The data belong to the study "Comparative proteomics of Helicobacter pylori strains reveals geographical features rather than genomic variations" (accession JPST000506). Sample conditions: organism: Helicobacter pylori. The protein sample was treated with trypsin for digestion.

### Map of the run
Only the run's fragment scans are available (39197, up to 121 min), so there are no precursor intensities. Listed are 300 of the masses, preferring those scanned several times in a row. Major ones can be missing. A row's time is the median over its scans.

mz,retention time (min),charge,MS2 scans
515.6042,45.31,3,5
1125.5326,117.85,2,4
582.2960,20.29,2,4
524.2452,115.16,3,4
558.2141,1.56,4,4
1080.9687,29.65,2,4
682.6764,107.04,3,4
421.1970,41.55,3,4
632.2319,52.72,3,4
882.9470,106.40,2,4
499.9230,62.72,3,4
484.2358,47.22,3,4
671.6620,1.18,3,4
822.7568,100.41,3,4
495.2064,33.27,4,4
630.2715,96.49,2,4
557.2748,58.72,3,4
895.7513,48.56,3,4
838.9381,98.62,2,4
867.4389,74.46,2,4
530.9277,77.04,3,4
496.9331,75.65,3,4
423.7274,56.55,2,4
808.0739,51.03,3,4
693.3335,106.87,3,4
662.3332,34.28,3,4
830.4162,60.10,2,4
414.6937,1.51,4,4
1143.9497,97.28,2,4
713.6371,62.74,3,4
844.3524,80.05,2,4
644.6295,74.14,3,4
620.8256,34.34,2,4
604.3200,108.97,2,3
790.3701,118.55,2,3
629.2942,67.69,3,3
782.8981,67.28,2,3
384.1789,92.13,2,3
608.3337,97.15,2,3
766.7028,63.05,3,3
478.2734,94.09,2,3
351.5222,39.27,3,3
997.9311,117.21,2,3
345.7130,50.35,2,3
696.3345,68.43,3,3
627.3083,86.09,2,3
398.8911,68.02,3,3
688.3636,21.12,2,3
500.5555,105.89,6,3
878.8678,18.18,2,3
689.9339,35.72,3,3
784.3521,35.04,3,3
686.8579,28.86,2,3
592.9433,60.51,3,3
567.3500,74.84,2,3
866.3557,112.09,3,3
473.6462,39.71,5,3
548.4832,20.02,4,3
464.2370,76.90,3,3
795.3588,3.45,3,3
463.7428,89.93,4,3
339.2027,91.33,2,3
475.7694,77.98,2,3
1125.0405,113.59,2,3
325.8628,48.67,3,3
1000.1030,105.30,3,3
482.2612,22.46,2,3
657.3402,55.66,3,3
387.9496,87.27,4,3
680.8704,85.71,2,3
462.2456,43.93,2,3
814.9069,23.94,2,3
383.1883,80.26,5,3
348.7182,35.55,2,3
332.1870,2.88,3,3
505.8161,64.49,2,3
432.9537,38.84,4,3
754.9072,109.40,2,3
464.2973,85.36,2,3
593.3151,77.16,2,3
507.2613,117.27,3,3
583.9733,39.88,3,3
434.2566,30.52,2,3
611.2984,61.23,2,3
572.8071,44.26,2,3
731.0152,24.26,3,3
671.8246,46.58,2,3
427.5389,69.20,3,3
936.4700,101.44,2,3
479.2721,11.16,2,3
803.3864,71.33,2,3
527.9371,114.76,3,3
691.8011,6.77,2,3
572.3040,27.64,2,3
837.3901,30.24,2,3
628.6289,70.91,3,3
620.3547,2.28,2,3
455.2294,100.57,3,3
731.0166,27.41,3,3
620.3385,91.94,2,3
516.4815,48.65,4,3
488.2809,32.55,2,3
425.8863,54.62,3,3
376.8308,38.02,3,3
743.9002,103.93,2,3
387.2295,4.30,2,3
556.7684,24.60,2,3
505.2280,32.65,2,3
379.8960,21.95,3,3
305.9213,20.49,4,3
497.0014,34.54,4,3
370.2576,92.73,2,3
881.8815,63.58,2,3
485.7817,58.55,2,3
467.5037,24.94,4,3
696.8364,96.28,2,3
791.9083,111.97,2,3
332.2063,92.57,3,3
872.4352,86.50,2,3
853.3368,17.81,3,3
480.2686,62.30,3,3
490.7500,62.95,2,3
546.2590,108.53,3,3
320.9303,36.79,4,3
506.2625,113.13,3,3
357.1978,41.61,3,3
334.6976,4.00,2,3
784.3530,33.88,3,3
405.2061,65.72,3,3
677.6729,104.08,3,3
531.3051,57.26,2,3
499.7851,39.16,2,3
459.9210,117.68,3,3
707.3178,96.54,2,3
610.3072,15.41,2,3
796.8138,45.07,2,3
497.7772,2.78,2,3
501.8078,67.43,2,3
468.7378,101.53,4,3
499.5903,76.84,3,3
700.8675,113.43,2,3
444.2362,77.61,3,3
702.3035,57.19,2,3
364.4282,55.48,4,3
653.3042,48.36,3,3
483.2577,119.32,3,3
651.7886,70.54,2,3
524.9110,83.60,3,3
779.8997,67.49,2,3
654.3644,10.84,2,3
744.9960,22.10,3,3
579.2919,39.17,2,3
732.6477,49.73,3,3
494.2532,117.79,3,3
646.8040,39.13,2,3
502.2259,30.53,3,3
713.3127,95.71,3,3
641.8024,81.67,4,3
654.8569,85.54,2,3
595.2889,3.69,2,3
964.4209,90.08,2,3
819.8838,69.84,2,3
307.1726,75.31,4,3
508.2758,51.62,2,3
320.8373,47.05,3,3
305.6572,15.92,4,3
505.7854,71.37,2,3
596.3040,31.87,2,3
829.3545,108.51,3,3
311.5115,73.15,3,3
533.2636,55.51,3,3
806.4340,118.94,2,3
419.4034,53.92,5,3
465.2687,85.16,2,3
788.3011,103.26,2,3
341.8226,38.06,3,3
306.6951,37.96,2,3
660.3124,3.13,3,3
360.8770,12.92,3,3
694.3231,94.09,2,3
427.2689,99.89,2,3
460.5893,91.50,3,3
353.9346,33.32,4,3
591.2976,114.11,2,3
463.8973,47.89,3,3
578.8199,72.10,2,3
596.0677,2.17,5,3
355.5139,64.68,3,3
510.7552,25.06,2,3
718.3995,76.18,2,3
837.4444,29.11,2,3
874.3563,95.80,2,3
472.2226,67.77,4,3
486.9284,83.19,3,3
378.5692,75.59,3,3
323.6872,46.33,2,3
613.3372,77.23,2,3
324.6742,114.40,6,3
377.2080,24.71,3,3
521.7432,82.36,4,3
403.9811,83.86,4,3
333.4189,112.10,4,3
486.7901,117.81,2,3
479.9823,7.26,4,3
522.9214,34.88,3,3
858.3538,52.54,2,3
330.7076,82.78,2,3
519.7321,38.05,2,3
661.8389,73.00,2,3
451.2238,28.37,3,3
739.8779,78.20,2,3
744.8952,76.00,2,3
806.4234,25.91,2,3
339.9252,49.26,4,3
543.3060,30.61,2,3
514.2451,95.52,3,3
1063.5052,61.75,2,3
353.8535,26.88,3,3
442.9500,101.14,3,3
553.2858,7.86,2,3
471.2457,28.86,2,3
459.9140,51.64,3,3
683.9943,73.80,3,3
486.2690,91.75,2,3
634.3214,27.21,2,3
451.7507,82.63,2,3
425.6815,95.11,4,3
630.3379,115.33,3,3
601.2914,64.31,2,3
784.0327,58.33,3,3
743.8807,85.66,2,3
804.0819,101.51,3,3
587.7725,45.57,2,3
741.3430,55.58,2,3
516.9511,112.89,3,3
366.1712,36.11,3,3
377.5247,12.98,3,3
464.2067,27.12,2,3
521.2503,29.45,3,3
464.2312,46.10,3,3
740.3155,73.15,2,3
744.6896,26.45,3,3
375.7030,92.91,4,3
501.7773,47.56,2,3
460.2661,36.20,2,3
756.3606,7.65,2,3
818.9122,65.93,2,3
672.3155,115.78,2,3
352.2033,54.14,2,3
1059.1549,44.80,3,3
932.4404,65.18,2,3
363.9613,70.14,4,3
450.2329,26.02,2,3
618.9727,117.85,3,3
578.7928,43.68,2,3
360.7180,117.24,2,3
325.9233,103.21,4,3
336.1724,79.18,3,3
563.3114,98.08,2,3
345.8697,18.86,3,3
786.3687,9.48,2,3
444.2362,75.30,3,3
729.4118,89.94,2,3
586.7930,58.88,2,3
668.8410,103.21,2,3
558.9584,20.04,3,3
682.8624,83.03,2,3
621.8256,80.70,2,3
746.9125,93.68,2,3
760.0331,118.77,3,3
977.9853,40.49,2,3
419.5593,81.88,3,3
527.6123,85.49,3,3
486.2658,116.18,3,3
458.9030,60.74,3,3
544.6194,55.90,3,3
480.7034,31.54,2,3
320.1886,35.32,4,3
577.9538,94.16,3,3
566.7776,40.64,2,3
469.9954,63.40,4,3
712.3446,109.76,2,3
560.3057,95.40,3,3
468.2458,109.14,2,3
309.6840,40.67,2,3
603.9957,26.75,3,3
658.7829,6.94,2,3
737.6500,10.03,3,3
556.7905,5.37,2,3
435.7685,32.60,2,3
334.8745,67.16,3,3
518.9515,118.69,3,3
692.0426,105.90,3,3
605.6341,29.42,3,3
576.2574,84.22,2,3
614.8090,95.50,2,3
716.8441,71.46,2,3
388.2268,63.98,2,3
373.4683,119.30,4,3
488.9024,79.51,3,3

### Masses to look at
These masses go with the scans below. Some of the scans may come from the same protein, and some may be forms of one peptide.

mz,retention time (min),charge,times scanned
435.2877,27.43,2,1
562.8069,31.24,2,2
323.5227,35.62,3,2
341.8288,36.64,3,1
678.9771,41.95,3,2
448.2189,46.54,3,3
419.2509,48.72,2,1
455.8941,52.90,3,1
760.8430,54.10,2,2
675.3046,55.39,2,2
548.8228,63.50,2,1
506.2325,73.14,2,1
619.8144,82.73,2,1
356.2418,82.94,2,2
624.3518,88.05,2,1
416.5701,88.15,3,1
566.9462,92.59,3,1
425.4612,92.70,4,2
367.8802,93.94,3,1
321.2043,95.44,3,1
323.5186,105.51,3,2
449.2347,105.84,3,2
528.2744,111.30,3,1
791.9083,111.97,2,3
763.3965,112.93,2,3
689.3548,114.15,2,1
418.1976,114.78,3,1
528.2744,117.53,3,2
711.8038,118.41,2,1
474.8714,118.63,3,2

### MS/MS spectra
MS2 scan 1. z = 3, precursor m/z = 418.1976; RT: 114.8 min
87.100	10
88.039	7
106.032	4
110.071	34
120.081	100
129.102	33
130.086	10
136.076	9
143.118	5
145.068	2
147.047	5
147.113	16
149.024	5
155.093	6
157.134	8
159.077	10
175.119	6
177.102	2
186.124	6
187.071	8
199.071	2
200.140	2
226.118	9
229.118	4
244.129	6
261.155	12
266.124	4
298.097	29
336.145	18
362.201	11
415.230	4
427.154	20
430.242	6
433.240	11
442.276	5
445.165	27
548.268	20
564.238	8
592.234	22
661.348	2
Top candidate: HC(+57.02)FFIDATNK
Posterior probability: 99%
Runners-up: -
Annotation: 147.11 [y1+], 261.16 [y2+], 362.20 [y3+], 433.24 [y4+], 548.27 [y5+], 661.35 [y6+], 298.10 [b2+], 445.17 [b3+], 592.23 [b4+], 129.10 [y1-H2O+], 130.09 [y1-NH3+], 244.13 [y2-NH3+], 415.23 [y4-H2O+], 266.12 [y5-NH3++], 427.15 [b3-H2O+], 564.24 [a4+], 159.08 [internal DA-CO], 187.07 [internal DA], 229.12 [internal ID], 88.04 [imm(D)], 110.07 [imm(H)], 120.08 [imm(F)]

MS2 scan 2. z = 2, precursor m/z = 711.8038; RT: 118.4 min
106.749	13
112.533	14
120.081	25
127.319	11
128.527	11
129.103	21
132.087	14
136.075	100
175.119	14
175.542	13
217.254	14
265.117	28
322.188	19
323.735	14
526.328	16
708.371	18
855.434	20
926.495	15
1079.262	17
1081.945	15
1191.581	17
Top candidate: YEDC(+57.02)FKEEFR
Posterior probability: 90%
Runners-up: -
Annotation: 175.12 [y1+], 322.19 [y2+], 708.37 [y5+], 855.43 [y6+], 265.12 [a2+], 120.08 [imm(F)], 136.08 [imm(Y)]

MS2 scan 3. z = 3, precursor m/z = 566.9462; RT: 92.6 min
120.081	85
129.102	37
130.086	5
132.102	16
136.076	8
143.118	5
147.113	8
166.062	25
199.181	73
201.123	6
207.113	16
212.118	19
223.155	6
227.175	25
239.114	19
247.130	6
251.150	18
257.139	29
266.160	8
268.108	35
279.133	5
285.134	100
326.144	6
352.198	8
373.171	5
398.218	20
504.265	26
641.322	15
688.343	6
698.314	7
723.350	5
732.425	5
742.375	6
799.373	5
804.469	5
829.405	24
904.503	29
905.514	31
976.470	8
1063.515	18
Top candidate: FHLTHSFSTHKEDL
Posterior probability: 99%
Runners-up: -
Annotation: 132.10 [y1+], 247.13 [y2+], 504.27 [y4+], 641.32 [y5+], 742.38 [y6+], 829.41 [y7+], 976.47 [y8+], 1063.52 [y9+], 285.13 [b2+], 398.22 [b3+], 723.35 [b6+], 257.14 [a2+], 223.16 [internal HL-CO], 239.11 [internal TH], 251.15 [internal HL], 266.16 [internal HK], 326.14 [internal THS], 352.20 [internal HLT], 373.17 [internal KED], 120.08 [imm(F)]

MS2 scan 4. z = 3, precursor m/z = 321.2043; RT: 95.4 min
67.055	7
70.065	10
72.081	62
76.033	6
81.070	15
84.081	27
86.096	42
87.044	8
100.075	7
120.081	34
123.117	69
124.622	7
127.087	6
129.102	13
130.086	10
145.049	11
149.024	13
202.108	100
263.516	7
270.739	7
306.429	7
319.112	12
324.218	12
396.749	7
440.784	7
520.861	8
Top candidate: none found

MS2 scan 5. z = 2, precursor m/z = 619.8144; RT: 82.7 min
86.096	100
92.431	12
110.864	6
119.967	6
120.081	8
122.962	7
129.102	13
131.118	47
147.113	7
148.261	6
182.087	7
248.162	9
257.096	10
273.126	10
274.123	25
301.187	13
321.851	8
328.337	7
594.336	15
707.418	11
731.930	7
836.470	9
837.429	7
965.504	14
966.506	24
Top candidate: LC(+57.02)EEISGFRK
Posterior probability: 99%
Runners-up: -
Annotation: 147.11 [y1+], 594.34 [y5+], 707.42 [y6+], 836.47 [y7+], 965.50 [y8+], 274.12 [b2+], 129.10 [y1-H2O+], 86.10 [imm(L/I)], 120.08 [imm(F)]

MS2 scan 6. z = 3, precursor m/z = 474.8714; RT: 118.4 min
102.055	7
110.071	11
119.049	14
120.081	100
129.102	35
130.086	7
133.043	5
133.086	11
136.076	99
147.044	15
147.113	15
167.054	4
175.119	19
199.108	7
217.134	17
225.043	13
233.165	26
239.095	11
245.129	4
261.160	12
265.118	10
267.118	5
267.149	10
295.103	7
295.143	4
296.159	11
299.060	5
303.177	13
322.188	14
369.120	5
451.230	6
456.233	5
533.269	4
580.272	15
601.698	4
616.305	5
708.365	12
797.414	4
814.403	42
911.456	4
Same neutral mass as scan 2, in a different charge state and at about the same time. Shared peaks include scan 2's y1+, y2+ and y5+.
Top candidate: YEDC(+57.02)FKEEFR
Posterior probability: 99%
Runners-up: -
Annotation: 175.12 [y1+], 322.19 [y2+], 451.23 [y3+], 580.27 [y4+], 708.37 [y5+], 265.12 [a2+], 102.06 [imm(E)], 120.08 [imm(F)], 133.04 [imm(C(cam))], 136.08 [imm(Y)]

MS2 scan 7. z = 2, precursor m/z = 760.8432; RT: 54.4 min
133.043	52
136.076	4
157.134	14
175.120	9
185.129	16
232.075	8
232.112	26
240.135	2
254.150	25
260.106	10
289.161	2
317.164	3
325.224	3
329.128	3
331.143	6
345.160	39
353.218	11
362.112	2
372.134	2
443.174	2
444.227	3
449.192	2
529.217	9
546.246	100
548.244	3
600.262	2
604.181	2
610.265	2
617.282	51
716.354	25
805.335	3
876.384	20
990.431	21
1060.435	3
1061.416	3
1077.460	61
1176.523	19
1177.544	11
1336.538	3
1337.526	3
Top candidate: IAC(+57.02)VSNC(+57.02)VAPC(+57.02)NR
Posterior probability: 99%
Runners-up: -
Annotation: 175.12 [y1+], 289.16 [y2+], 449.19 [y3+], 546.25 [y4+], 617.28 [y5+], 716.35 [y6+], 876.38 [y7+], 990.43 [y8+], 1077.46 [y9+], 1176.52 [y10+], 185.13 [b2+], 345.16 [b3+], 444.23 [b4+], 805.34 [b7+], 529.22 [y4-NH3+], 600.26 [y5-NH3+], 1060.44 [y9-NH3+], 157.13 [a2+], 317.16 [a3+], 232.08 [internal AC(+57.02)], 232.11 [internal C(+57.02)V-CO], 260.11 [internal C(+57.02)V], 329.13 [internal APC(+57.02)], 331.14 [internal AC(+57.02)V], 362.11 [internal SNC(+57.02)], 372.13 [internal PC(+57.02)N], 443.17 [internal APC(+57.02)N], 133.04 [imm(C(cam))]

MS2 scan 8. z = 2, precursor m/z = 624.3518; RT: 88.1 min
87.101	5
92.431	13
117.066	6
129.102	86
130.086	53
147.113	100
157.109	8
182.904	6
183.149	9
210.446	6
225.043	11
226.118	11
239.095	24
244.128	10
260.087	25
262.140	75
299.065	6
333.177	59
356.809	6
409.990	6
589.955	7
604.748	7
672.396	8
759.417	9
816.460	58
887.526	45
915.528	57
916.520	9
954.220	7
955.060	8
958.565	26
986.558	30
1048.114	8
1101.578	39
Top candidate: RITISTSGVADK
Posterior probability: 90%
Runners-up: -
Annotation: 147.11 [y1+], 262.14 [y2+], 333.18 [y3+], 672.40 [b6+], 816.46 [b8+], 915.53 [b9+], 986.56 [b10+], 1101.58 [b11+], 129.10 [y1-H2O+], 130.09 [y1-NH3+], 244.13 [y2-H2O+], 887.53 [a9+], 958.57 [a10+]

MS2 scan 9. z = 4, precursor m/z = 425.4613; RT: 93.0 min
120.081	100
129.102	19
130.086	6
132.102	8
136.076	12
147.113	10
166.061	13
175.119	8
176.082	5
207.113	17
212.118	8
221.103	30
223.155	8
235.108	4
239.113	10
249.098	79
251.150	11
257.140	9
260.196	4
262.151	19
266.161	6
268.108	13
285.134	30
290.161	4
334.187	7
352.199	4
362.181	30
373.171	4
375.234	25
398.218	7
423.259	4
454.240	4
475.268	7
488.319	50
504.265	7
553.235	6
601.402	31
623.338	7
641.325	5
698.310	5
The same neutral mass as scan 3, in a different charge state and at about the same time. Shared peaks include that scan's b2+, b3+, y1+, y4+ and y5+.
Top candidate: FHLTHSFSTHKEDL
Posterior probability: 90%
Runners-up: -
Annotation: 132.10 [y1+], 504.27 [y4+], 641.33 [y5+], 285.13 [b2+], 398.22 [b3+], 362.18 [b6++], 257.14 [a2+], 334.19 [internal HLT-H2O], 352.20 [internal HLT], 373.17 [internal KED], 454.24 [internal STHK], 120.08 [imm(F)]

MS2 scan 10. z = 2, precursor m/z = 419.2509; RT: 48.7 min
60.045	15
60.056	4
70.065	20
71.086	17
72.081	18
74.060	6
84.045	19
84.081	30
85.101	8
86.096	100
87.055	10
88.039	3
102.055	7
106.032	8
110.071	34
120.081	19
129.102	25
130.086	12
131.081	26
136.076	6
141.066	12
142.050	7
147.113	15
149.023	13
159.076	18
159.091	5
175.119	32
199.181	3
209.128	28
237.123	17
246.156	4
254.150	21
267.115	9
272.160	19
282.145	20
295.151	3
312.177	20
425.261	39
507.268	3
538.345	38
Top candidate: no peptide assigned

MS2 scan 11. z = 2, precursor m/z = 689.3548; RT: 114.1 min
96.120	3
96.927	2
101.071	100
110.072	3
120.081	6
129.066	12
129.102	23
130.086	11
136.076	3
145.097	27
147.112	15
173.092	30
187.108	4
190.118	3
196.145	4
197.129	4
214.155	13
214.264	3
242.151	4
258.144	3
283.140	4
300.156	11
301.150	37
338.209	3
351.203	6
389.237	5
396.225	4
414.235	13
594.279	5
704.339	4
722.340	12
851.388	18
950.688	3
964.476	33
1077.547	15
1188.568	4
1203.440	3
Top candidate: TAQILEQNEGFK
Posterior probability: 99%
Runners-up: -
Annotation: 147.11 [y1+], 351.20 [y3+], 594.28 [y5+], 722.34 [y6+], 851.39 [y7+], 964.48 [y8+], 1077.55 [y9+], 173.09 [b2+], 301.15 [b3+], 414.24 [b4+], 129.10 [y1-H2O+], 130.09 [y1-NH3+], 704.34 [y6-H2O+], 1188.57 [y10-NH3+], 283.14 [b3-H2O+], 396.23 [b4-H2O+], 145.10 [a2+], 214.16 [internal QI-CO], 242.15 [internal QI], 101.07 [imm(Q)], 120.08 [imm(F)]

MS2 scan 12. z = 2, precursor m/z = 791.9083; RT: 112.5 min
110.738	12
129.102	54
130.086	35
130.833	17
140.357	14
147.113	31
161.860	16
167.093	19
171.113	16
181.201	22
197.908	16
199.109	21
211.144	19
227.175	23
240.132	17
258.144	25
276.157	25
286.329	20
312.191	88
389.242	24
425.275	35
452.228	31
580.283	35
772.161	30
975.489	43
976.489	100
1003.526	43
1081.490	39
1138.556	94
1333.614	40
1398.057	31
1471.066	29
Top candidate: (+57.02)-ISGHQALDSDILEK
Posterior probability: 80%
Runners-up: anything else [20%]
Annotation: 147.11 [y1+], 276.16 [y2+], 389.24 [y3+], 1003.53 [y9+], 171.11 [b1+], 258.14 [b2+], 452.23 [b4+], 580.28 [b5+], 1081.49 [b10+], 129.10 [y1-H2O+], 130.09 [y1-NH3+], 240.13 [b2-H2O+]

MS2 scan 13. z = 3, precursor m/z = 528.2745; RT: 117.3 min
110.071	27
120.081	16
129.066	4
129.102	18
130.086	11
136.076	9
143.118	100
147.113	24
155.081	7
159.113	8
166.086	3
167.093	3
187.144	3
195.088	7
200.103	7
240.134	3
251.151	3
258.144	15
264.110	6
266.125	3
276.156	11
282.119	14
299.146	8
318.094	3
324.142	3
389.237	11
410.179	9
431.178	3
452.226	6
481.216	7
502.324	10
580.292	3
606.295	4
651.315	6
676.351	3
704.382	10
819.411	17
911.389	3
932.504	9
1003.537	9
Top candidate: (+57.02)-ISGHQALDSDILEK
Posterior probability: 60%
Runners-up: ISGH(+57.02)QALDSDILEK [10%]; anything else [30%]
Annotation (best match): 147.11 [y1+], 276.16 [y2+], 389.24 [y3+], 502.32 [y4+], 704.38 [y6+], 819.41 [y7+], 932.50 [y8+], 1003.54 [y9+], 258.14 [b2+], 452.23 [b4+], 580.29 [b5+], 651.32 [b6+], 129.10 [y1-H2O+], 130.09 [y1-NH3+], 240.13 [b2-H2O+], 143.12 [a1+], 167.09 [internal GH-CO], 195.09 [internal GH], 200.10 [internal QA], 264.11 [internal SGH-H2O], 266.13 [internal HQ], 282.12 [internal SGH], 318.09 [internal DSD], 410.18 [internal SGHQ], 431.18 [internal LDSD], 110.07 [imm(H)]

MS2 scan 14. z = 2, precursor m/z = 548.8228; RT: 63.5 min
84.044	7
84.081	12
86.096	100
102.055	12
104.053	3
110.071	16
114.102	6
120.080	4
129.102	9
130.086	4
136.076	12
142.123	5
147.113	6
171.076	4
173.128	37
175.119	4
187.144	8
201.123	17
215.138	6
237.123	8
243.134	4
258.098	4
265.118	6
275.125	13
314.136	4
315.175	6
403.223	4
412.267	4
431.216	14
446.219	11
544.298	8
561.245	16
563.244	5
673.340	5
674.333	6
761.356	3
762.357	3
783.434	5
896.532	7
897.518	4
Top candidate: SLLEEIHKK
Posterior probability: 95%
Runners-up: -
Annotation: 147.11 [y1+], 412.27 [y3+], 783.43 [y6+], 201.12 [b2+], 129.10 [y1-H2O+], 130.09 [y1-NH3+], 173.13 [a2+], 215.14 [internal LE-CO], 243.13 [internal LE], 84.04 [imm(E-H2O)], 84.08 [imm(K-NH3)], 86.10 [imm(L/I)], 102.06 [imm(E)], 110.07 [imm(H)]

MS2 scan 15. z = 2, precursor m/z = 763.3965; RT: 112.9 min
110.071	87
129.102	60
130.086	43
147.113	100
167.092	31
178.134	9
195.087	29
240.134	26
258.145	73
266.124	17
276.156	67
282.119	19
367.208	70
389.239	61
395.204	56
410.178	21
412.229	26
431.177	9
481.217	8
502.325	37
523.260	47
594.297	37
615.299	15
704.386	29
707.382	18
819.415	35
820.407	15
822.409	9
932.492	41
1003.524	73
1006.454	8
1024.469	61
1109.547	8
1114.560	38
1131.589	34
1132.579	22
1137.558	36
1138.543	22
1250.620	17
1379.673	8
Top candidate: ISGHQALDSDILEK
Posterior probability: 99%
Runners-up: -
Annotation: 147.11 [y1+], 276.16 [y2+], 389.24 [y3+], 502.33 [y4+], 704.39 [y6+], 819.42 [y7+], 932.49 [y8+], 1003.52 [y9+], 1131.59 [y10+], 258.15 [b3+], 395.20 [b4+], 523.26 [b5+], 594.30 [b6+], 707.38 [b7+], 822.41 [b8+], 1024.47 [b10+], 1137.56 [b11+], 1250.62 [b12+], 1379.67 [b13+], 129.10 [y1-H2O+], 130.09 [y1-NH3+], 1114.56 [y10-NH3+], 240.13 [b3-H2O+], 1006.45 [b10-H2O+], 367.21 [a4+], 167.09 [internal GH-CO], 195.09 [internal GH], 266.12 [internal HQ], 282.12 [internal SGH], 410.18 [internal SGHQ], 431.18 [internal LDSD], 110.07 [imm(H)]

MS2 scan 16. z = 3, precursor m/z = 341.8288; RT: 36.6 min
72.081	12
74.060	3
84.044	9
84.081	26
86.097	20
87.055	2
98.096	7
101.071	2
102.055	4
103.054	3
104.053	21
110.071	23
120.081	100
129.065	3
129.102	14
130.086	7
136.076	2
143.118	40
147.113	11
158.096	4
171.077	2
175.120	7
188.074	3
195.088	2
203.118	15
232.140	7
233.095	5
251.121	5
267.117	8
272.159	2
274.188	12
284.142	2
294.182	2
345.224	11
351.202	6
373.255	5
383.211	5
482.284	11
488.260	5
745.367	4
Top candidate: FMEQHGFK
Posterior probability: 99%
Runners-up: -
Annotation: 147.11 [y1+], 74.06 [y1++], 294.18 [y2+], 351.20 [y3+], 488.26 [y4+], 745.37 [y6+], 129.10 [y1-H2O+], 130.09 [y1-NH3+], 251.12 [a2+], 195.09 [internal HG], 84.04 [imm(E-H2O)], 84.08 [imm(K-NH3)], 101.07 [imm(Q)], 102.06 [imm(E)], 104.05 [imm(M)], 110.07 [imm(H)], 120.08 [imm(F)]

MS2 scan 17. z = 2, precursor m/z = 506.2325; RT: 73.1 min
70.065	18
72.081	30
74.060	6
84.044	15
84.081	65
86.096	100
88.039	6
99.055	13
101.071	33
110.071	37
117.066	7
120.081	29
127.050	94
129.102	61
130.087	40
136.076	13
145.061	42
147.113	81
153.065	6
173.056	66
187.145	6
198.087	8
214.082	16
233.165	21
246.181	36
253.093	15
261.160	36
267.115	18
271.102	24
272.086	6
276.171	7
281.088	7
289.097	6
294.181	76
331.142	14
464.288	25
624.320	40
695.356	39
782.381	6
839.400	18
Top candidate: GDGSAC(+57.02)GIFK
Posterior probability: 99%
Runners-up: -
Annotation: 147.11 [y1+], 294.18 [y2+], 464.29 [y4+], 624.32 [y5+], 695.36 [y6+], 782.38 [y7+], 839.40 [y8+], 173.06 [b2+], 129.10 [y1-H2O+], 130.09 [y1-NH3+], 276.17 [y2-H2O+], 145.06 [a2+], 233.17 [internal IF-CO], 261.16 [internal IF], 289.10 [internal AC(+57.02)G], 331.14 [internal C(+57.02)GI], 84.08 [imm(K-NH3)], 86.10 [imm(L/I)], 88.04 [imm(D)], 120.08 [imm(F)]

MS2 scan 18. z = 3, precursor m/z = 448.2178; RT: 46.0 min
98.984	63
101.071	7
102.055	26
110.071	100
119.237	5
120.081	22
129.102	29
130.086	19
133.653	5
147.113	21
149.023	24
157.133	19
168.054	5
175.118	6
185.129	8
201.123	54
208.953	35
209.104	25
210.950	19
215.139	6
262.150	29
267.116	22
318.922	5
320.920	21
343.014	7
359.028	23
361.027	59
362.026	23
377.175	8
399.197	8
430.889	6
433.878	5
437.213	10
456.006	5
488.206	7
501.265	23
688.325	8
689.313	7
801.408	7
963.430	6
Top candidate: not identified

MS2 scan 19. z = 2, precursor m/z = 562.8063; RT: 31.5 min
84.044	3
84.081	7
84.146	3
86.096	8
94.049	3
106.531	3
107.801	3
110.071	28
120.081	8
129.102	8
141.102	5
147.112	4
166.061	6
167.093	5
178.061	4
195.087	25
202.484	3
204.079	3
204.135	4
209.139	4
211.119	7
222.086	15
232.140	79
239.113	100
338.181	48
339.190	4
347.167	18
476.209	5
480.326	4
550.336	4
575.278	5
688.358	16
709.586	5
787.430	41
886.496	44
Top candidate: THVVLVEN(+0.98)GR
Posterior probability: 99%
Runners-up: -
Annotation: 232.14 [y2+], 347.17 [y3+], 476.21 [y4+], 575.28 [y5+], 688.36 [y6+], 787.43 [y7+], 886.50 [y8+], 239.11 [b2+], 338.18 [b3+], 550.34 [b5+], 211.12 [a2+], 84.04 [imm(E-H2O)], 86.10 [imm(L/I)], 110.07 [imm(H)]

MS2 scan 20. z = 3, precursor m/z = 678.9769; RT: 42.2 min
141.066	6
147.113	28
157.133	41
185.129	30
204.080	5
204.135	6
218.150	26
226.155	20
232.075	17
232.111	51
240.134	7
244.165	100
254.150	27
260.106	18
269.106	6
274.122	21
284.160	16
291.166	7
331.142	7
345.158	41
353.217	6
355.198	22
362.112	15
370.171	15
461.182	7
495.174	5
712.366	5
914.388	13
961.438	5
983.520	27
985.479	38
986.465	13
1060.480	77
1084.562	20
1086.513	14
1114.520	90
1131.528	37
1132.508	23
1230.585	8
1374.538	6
Relative to scan 7, the neutral mass is about 514.24 Da heavier. The peaks in common include that scan's b2+ and b3+. Shifted by that mass: scan 7's y4+ to 1060.48 (y9+ here), y5+ to 1131.53 (y10+ here), y6+ to 1230.59 (y11+ here).
Top candidate: IAC(+57.02)VSNC(+57.02)VAPC(+57.02)NRGEEAK
Posterior probability: 90%
Runners-up: -
Annotation: 147.11 [y1+], 218.15 [y2+], 1060.48 [y9+], 1131.53 [y10+], 1230.59 [y11+], 185.13 [b2+], 345.16 [b3+], 157.13 [a2+], 331.14 [internal AC(+57.02)V], 362.11 [internal SNC(+57.02)], 461.18 [internal C(+57.02)VSN]
Looks chimeric with: LC(+57.02)TPLREDEPK, 2+, precursor 679.34. Ions: 244.17 [y2+], 274.12 [b2+], 983.52 [y8+], 985.48 [b8+], 1084.56 [y9+], 1114.52 [b9+]

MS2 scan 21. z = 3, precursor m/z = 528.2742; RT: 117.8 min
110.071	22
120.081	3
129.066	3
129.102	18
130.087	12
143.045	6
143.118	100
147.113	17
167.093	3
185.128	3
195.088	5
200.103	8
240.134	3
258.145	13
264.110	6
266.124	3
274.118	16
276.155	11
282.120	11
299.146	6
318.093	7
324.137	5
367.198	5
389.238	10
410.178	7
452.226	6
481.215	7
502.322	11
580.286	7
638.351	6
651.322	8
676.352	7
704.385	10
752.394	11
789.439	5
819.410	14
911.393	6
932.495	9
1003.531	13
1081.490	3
Relative to scan 15, the neutral mass is about 57.02 Da heavier. Shared peaks include scan 15's y1+, y2+, y3+, y4+, y6+, y7+, y8+ and y9+. Shifted by that mass: scan 15's b4+ to 452.23, b5+ to 580.29, b6+ to 651.32, b10+ to 1081.49.
Top candidate: (+57.02)-ISGHQALDSDILEK
Posterior probability: 60%
Runners-up: ISGH(+57.02)QALDSDILEK [10%]; anything else [30%]
Annotation (best match): 147.11 [y1+], 276.16 [y2+], 389.24 [y3+], 502.32 [y4+], 704.39 [y6+], 819.41 [y7+], 932.50 [y8+], 1003.53 [y9+], 258.15 [b2+], 452.23 [b4+], 580.29 [b5+], 651.32 [b6+], 1081.49 [b10+], 129.10 [y1-H2O+], 130.09 [y1-NH3+], 240.13 [b2-H2O+], 143.12 [a1+], 167.09 [internal GH-CO], 185.13 [internal AL], 195.09 [internal GH], 200.10 [internal QA], 264.11 [internal SGH-H2O], 266.12 [internal HQ], 282.12 [internal SGH], 318.09 [internal DSD], 410.18 [internal SGHQ], 110.07 [imm(H)]

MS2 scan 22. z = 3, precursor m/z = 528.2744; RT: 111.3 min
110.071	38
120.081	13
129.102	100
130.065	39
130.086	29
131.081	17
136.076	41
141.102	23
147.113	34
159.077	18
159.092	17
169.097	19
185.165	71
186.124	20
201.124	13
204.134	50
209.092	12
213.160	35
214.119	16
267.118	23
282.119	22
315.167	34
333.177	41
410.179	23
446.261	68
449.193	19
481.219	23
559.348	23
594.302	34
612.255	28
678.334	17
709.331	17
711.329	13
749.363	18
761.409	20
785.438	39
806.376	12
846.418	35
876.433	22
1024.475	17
Compared with scan 15, this peptide measures about 57.02 Da heavier. The peaks in common include scan 15's b6+, b10+ and y1+. Shifted by that mass: that scan's y2+ to 333.18, y3+ to 446.26, y4+ to 559.35, y6+ to 761.41, y7+ to 876.43.
Top candidate: ISGHQALDSDILE(+57.02)K
Posterior probability: 75%
Runners-up: anything else [25%]
Annotation: 147.11 [y1+], 333.18 [y2+], 446.26 [y3+], 559.35 [y4+], 761.41 [y6+], 876.43 [y7+], 201.12 [b2+], 594.30 [b6+], 1024.48 [b10+], 129.10 [y1-H2O+], 130.09 [y1-NH3+], 315.17 [y2-H2O+], 282.12 [internal SGH], 410.18 [internal SGHQ], 110.07 [imm(H)]

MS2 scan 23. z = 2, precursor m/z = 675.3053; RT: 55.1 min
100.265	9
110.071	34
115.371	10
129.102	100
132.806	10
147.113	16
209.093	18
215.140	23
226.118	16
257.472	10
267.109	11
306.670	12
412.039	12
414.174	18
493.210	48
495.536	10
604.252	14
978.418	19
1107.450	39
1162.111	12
Top candidate: no reliable match

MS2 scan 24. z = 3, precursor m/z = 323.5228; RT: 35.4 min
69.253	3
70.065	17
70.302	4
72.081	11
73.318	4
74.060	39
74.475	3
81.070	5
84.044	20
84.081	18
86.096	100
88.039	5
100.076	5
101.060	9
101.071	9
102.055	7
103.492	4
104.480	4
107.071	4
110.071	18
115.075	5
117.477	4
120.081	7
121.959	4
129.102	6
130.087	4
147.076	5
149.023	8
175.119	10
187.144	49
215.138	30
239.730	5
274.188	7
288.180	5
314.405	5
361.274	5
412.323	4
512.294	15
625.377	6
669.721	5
Top candidate: TIEITHVR
Posterior probability: 95%
Runners-up: -
Annotation: 175.12 [y1+], 274.19 [y2+], 512.29 [y4+], 625.38 [y5+], 215.14 [b2+], 74.06 [a1+], 187.14 [a2+], 72.08 [imm(V)], 84.04 [imm(E-H2O)], 86.10 [imm(L/I)], 102.06 [imm(E)], 110.07 [imm(H)]

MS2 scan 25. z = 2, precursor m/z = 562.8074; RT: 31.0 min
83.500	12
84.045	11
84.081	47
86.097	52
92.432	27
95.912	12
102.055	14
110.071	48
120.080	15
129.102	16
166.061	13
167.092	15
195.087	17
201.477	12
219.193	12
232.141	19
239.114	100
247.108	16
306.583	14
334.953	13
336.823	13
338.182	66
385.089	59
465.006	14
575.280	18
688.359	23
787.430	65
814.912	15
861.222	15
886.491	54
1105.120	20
The same precursor as scan 19. The peaks in common include that scan's b2+, b3+, y2+, y5+, y6+, y7+ and y8+.
Top candidate: THVVLVEN(+0.98)GR
Posterior probability: 95%
Runners-up: -
Annotation: 232.14 [y2+], 575.28 [y5+], 688.36 [y6+], 787.43 [y7+], 886.49 [y8+], 239.11 [b2+], 338.18 [b3+], 84.05 [imm(E-H2O)], 86.10 [imm(L/I)], 102.06 [imm(E)], 110.07 [imm(H)]

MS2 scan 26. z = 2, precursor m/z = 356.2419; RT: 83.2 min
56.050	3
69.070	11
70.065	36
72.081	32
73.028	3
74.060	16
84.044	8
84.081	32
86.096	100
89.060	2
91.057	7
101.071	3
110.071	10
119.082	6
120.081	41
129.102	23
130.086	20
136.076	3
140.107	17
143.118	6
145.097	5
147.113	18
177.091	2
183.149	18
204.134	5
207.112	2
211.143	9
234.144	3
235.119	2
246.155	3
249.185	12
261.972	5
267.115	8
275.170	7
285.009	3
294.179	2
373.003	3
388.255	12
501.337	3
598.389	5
Top candidate: IPILAGK
Posterior probability: 99%
Runners-up: -
Annotation: 147.11 [y1+], 204.13 [y2+], 275.17 [y3+], 388.26 [y4+], 501.34 [y5+], 598.39 [y6+], 211.14 [b2+], 129.10 [y1-H2O+], 130.09 [y1-NH3+], 183.15 [a2+], 70.07 [imm(P)], 84.08 [imm(K-NH3)], 86.10 [imm(L/I)]

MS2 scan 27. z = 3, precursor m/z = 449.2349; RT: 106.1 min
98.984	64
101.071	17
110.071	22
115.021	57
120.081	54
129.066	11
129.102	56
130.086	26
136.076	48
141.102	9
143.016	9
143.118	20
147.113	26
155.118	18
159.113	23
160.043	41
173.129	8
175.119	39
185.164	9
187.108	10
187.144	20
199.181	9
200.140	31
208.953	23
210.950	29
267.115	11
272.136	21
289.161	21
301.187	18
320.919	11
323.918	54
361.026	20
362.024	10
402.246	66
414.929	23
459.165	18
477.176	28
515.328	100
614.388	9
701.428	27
Top candidate: QC(+57.02)STPASVIINR
Posterior probability: 99%
Runners-up: -
Annotation: 175.12 [y1+], 289.16 [y2+], 402.25 [y3+], 515.33 [y4+], 701.43 [y6+], 477.18 [b4+], 272.14 [y2-NH3+], 459.17 [b4-H2O+], 101.07 [a1+]

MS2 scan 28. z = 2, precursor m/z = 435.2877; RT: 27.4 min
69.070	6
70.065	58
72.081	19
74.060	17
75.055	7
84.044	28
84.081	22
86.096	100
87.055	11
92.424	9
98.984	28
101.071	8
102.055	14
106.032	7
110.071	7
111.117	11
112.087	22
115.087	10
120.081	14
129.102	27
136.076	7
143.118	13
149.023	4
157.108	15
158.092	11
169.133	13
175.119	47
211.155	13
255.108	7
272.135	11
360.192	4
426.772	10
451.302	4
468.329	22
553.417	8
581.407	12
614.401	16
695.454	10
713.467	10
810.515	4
Top candidate: RVLVLNR
Posterior probability: 99%
Runners-up: -
Annotation: 175.12 [y1+], 614.40 [y5+], 713.47 [y6+], 468.33 [b4+], 581.41 [b5+], 695.45 [b6+], 157.11 [y1-H2O+], 158.09 [y1-NH3+], 272.14 [y2-NH3+], 451.30 [b4-NH3+], 553.42 [a5+], 426.77 [precursor-NH3++], 72.08 [imm(V)], 86.10 [imm(L/I)], 87.06 [imm(N)], 112.09 [imm(R-NH3)]

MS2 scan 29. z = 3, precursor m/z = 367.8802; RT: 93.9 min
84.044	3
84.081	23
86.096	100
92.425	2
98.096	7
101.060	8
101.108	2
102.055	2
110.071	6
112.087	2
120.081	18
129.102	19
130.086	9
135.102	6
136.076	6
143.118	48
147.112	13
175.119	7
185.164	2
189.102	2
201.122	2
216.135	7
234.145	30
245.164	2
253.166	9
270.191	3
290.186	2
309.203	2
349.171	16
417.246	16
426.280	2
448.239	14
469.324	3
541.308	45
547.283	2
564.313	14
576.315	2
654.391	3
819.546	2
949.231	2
Top candidate: IRVGDIVDSK
Posterior probability: 99%
Runners-up: -
Annotation: 147.11 [y1+], 234.15 [y2+], 349.17 [y3+], 448.24 [y4+], 270.19 [b2+], 426.28 [b4+], 541.31 [b5+], 654.39 [b6+], 129.10 [y1-H2O+], 130.09 [y1-NH3+], 216.14 [y2-H2O+], 253.17 [b2-NH3+], 84.08 [imm(K-NH3)], 86.10 [imm(L/I)], 101.11 [imm(K)], 112.09 [imm(R-NH3)]

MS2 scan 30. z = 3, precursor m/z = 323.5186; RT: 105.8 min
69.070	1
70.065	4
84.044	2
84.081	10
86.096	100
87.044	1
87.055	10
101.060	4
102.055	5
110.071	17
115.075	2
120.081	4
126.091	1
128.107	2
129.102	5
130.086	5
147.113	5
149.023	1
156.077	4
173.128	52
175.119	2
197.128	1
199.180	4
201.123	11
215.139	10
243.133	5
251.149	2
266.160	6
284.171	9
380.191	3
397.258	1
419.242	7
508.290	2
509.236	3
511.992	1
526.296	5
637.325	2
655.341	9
Compared with scan 14, this peptide measures about 128.10 Da lighter. The peaks in common include that scan's b2+ and y1+. Shifted by that mass: that scan's y3+ to 284.17 (y2+ here), y6+ to 655.34 (y5+ here).
Top candidate: SLLEEIHK
Posterior probability: 99%
Runners-up: -
Annotation: 147.11 [y1+], 284.17 [y2+], 397.26 [y3+], 526.30 [y4+], 655.34 [y5+], 201.12 [b2+], 129.10 [y1-H2O+], 130.09 [y1-NH3+], 266.16 [y2-H2O+], 508.29 [y4-H2O+], 637.33 [y5-H2O+], 173.13 [a2+], 215.14 [internal LE-CO], 243.13 [internal LE], 251.15 [internal IH], 380.19 [internal EIH], 509.24 [internal EEIH], 84.04 [imm(E-H2O)], 84.08 [imm(K-NH3)], 86.10 [imm(L/I)], 102.06 [imm(E)], 110.07 [imm(H)]

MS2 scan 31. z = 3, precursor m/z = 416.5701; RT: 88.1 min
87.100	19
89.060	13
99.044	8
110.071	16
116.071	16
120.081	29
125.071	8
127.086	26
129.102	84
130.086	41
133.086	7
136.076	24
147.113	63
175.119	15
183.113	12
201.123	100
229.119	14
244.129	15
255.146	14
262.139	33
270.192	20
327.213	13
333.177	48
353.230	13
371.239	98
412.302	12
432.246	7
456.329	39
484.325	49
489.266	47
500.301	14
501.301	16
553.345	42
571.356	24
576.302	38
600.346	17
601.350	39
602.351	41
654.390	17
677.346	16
The same neutral mass as scan 8, at another charge and at about the same time. Shared peaks include scan 8's y1+, y2+ and y3+.
Top candidate: RITISTSGVADK
Posterior probability: 99%
Runners-up: -
Annotation: 147.11 [y1+], 262.14 [y2+], 333.18 [y3+], 432.25 [y4+], 489.27 [y5+], 576.30 [y6+], 677.35 [y7+], 270.19 [b2+], 371.24 [b3+], 484.33 [b4+], 571.36 [b5+], 129.10 [y1-H2O+], 130.09 [y1-NH3+], 244.13 [y2-H2O+], 127.09 [b2-NH3++], 353.23 [b3-H2O+], 553.35 [b5-H2O+], 654.39 [b6-H2O+], 456.33 [a4+], 183.11 [internal IS-H2O], 201.12 [internal IS]

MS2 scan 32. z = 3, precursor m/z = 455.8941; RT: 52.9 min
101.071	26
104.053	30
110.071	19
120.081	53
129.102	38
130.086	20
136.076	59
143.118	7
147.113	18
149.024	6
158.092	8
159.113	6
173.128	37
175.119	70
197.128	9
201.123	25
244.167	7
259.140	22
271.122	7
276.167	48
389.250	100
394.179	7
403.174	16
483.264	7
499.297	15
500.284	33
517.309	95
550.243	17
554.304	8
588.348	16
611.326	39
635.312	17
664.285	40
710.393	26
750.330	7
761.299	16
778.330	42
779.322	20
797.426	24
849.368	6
Top candidate: MRDFNNAQITR
Posterior probability: 99%
Runners-up: -
Annotation: 175.12 [y1+], 276.17 [y2+], 389.25 [y3+], 517.31 [y4+], 588.35 [y5+], 403.17 [b3+], 550.24 [b4+], 664.29 [b5+], 778.33 [b6+], 849.37 [b7+], 158.09 [y1-NH3+], 259.14 [y2-NH3+], 499.30 [y4-H2O+], 500.28 [y4-NH3+], 271.12 [b2-NH3+], 761.30 [b6-NH3+], 750.33 [a6+], 101.07 [imm(Q)], 104.05 [imm(M)], 120.08 [imm(F)]

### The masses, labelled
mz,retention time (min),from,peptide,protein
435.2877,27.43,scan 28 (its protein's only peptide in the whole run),RVLVLNR,NADH-ubiquinone oxidoreductase subunit F (A0AB37UZB6) (rests on one peptide)
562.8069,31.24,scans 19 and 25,THVVLVEN(+0.98)GR,a variant or close relative of tRNA-2-methylthio-N(6)-dimethylallyladenosine synthase (A0A377IU56)
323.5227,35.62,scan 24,TIEITHVR,rlmN
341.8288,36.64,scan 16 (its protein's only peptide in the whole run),FMEQHGFK,HP_0967 (rests on one peptide)
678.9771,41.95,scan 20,IAC(+57.02)VSNC(+57.02)VAPC(+57.02)NRGEEAK,2-nitropropane dioxygenase (A0A2A6VNF3)
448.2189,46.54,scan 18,no label,-
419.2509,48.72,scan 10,no label,-
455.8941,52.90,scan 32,MRDFNNAQITR,recN
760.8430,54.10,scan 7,IAC(+57.02)VSNC(+57.02)VAPC(+57.02)NR,2-nitropropane dioxygenase (A0A2A6VNF3)
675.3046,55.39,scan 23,no label,-
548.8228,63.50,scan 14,SLLEEIHKK,Outer membrane beta-barrel protein (A0ABD4B3Z1)
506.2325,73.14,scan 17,GDGSAC(+57.02)GIFK,Outer membrane protein (A0AAC8MZ80)
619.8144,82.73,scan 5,LC(+57.02)EEISGFRK,recN
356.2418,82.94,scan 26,IPILAGK,rlmN
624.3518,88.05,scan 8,RITISTSGVADK,rlmN
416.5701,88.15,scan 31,RITISTSGVADK,rlmN
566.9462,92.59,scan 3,FHLTHSFSTHKEDL,Menaquinone biosynthesis decarboxylase (A0AAE7TR32) (or a close relative)
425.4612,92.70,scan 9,FHLTHSFSTHKEDL,Menaquinone biosynthesis decarboxylase (A0AAE7TR32) (or a close relative)
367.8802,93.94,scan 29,IRVGDIVDSK,bamA
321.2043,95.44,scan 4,no label,-
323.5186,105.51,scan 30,SLLEEIHK,Outer membrane beta-barrel protein (A0ABD4B3Z1)
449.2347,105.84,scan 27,QC(+57.02)STPASVIINR,bamA
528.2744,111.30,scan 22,ISGHQALDSDILE(+57.02)K (uncertain),"ABC transporter substrate-binding protein (A0AAE7TS00), if the peptide is right"
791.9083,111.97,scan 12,(+57.02)-ISGHQALDSDILEK (uncertain),"ABC transporter substrate-binding protein (A0AAE7TS00), if the peptide is right"
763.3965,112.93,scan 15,ISGHQALDSDILEK,ABC transporter substrate-binding protein (A0AAE7TS00)
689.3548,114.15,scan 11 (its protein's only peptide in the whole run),TAQILEQNEGFK,lpxB (rests on one peptide)
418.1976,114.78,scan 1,HC(+57.02)FFIDATNK,Menaquinone biosynthesis decarboxylase (A0AAE7TR32) (or a close relative)
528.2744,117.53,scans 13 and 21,(+57.02)-ISGHQALDSDILEK (uncertain),"ABC transporter substrate-binding protein (A0AAE7TS00), if the peptide is right"
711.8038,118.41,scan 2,YEDC(+57.02)FKEEFR,2-nitropropane dioxygenase (A0A2A6VNF3)
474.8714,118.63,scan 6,YEDC(+57.02)FKEEFR,2-nitropropane dioxygenase (A0A2A6VNF3)

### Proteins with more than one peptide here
- Scans 1, 3 and 9: 2 peptides of Menaquinone biosynthesis decarboxylase (HG562_05125, A0AAE7TR32). These scans cover residues 554-563 and 603-616 of its 616 residues. Each could also come from a close relative.
- Scans 2, 6, 7 and 20: 3 peptides of 2-nitropropane dioxygenase (B0X69_05910, A0A2A6VNF3). These scans cover residues 187-196 and 298-315 of its 363 residues.
- Scans 5 and 32: 2 peptides of DNA repair protein RecN (recN, O25943). These scans cover residues 1-11 and 342-351 of its 524 residues.
- Scans 8, 24, 26 and 31: 3 peptides of Dual-specificity RNA methyltransferase RlmN (rlmN, O25970). These scans cover residues 61-68 and 199-217 of its 357 residues.
- Scans 14 and 30: 2 peptides of Outer membrane beta-barrel protein (AM496_07790, A0ABD4B3Z1). These scans cover residues 72-80 of its 285 residues.
- Scans 27 and 29: 2 peptides of Outer membrane protein assembly factor BamA (bamA, O25369). These scans cover residues 94-103 and 613-624 of its 916 residues.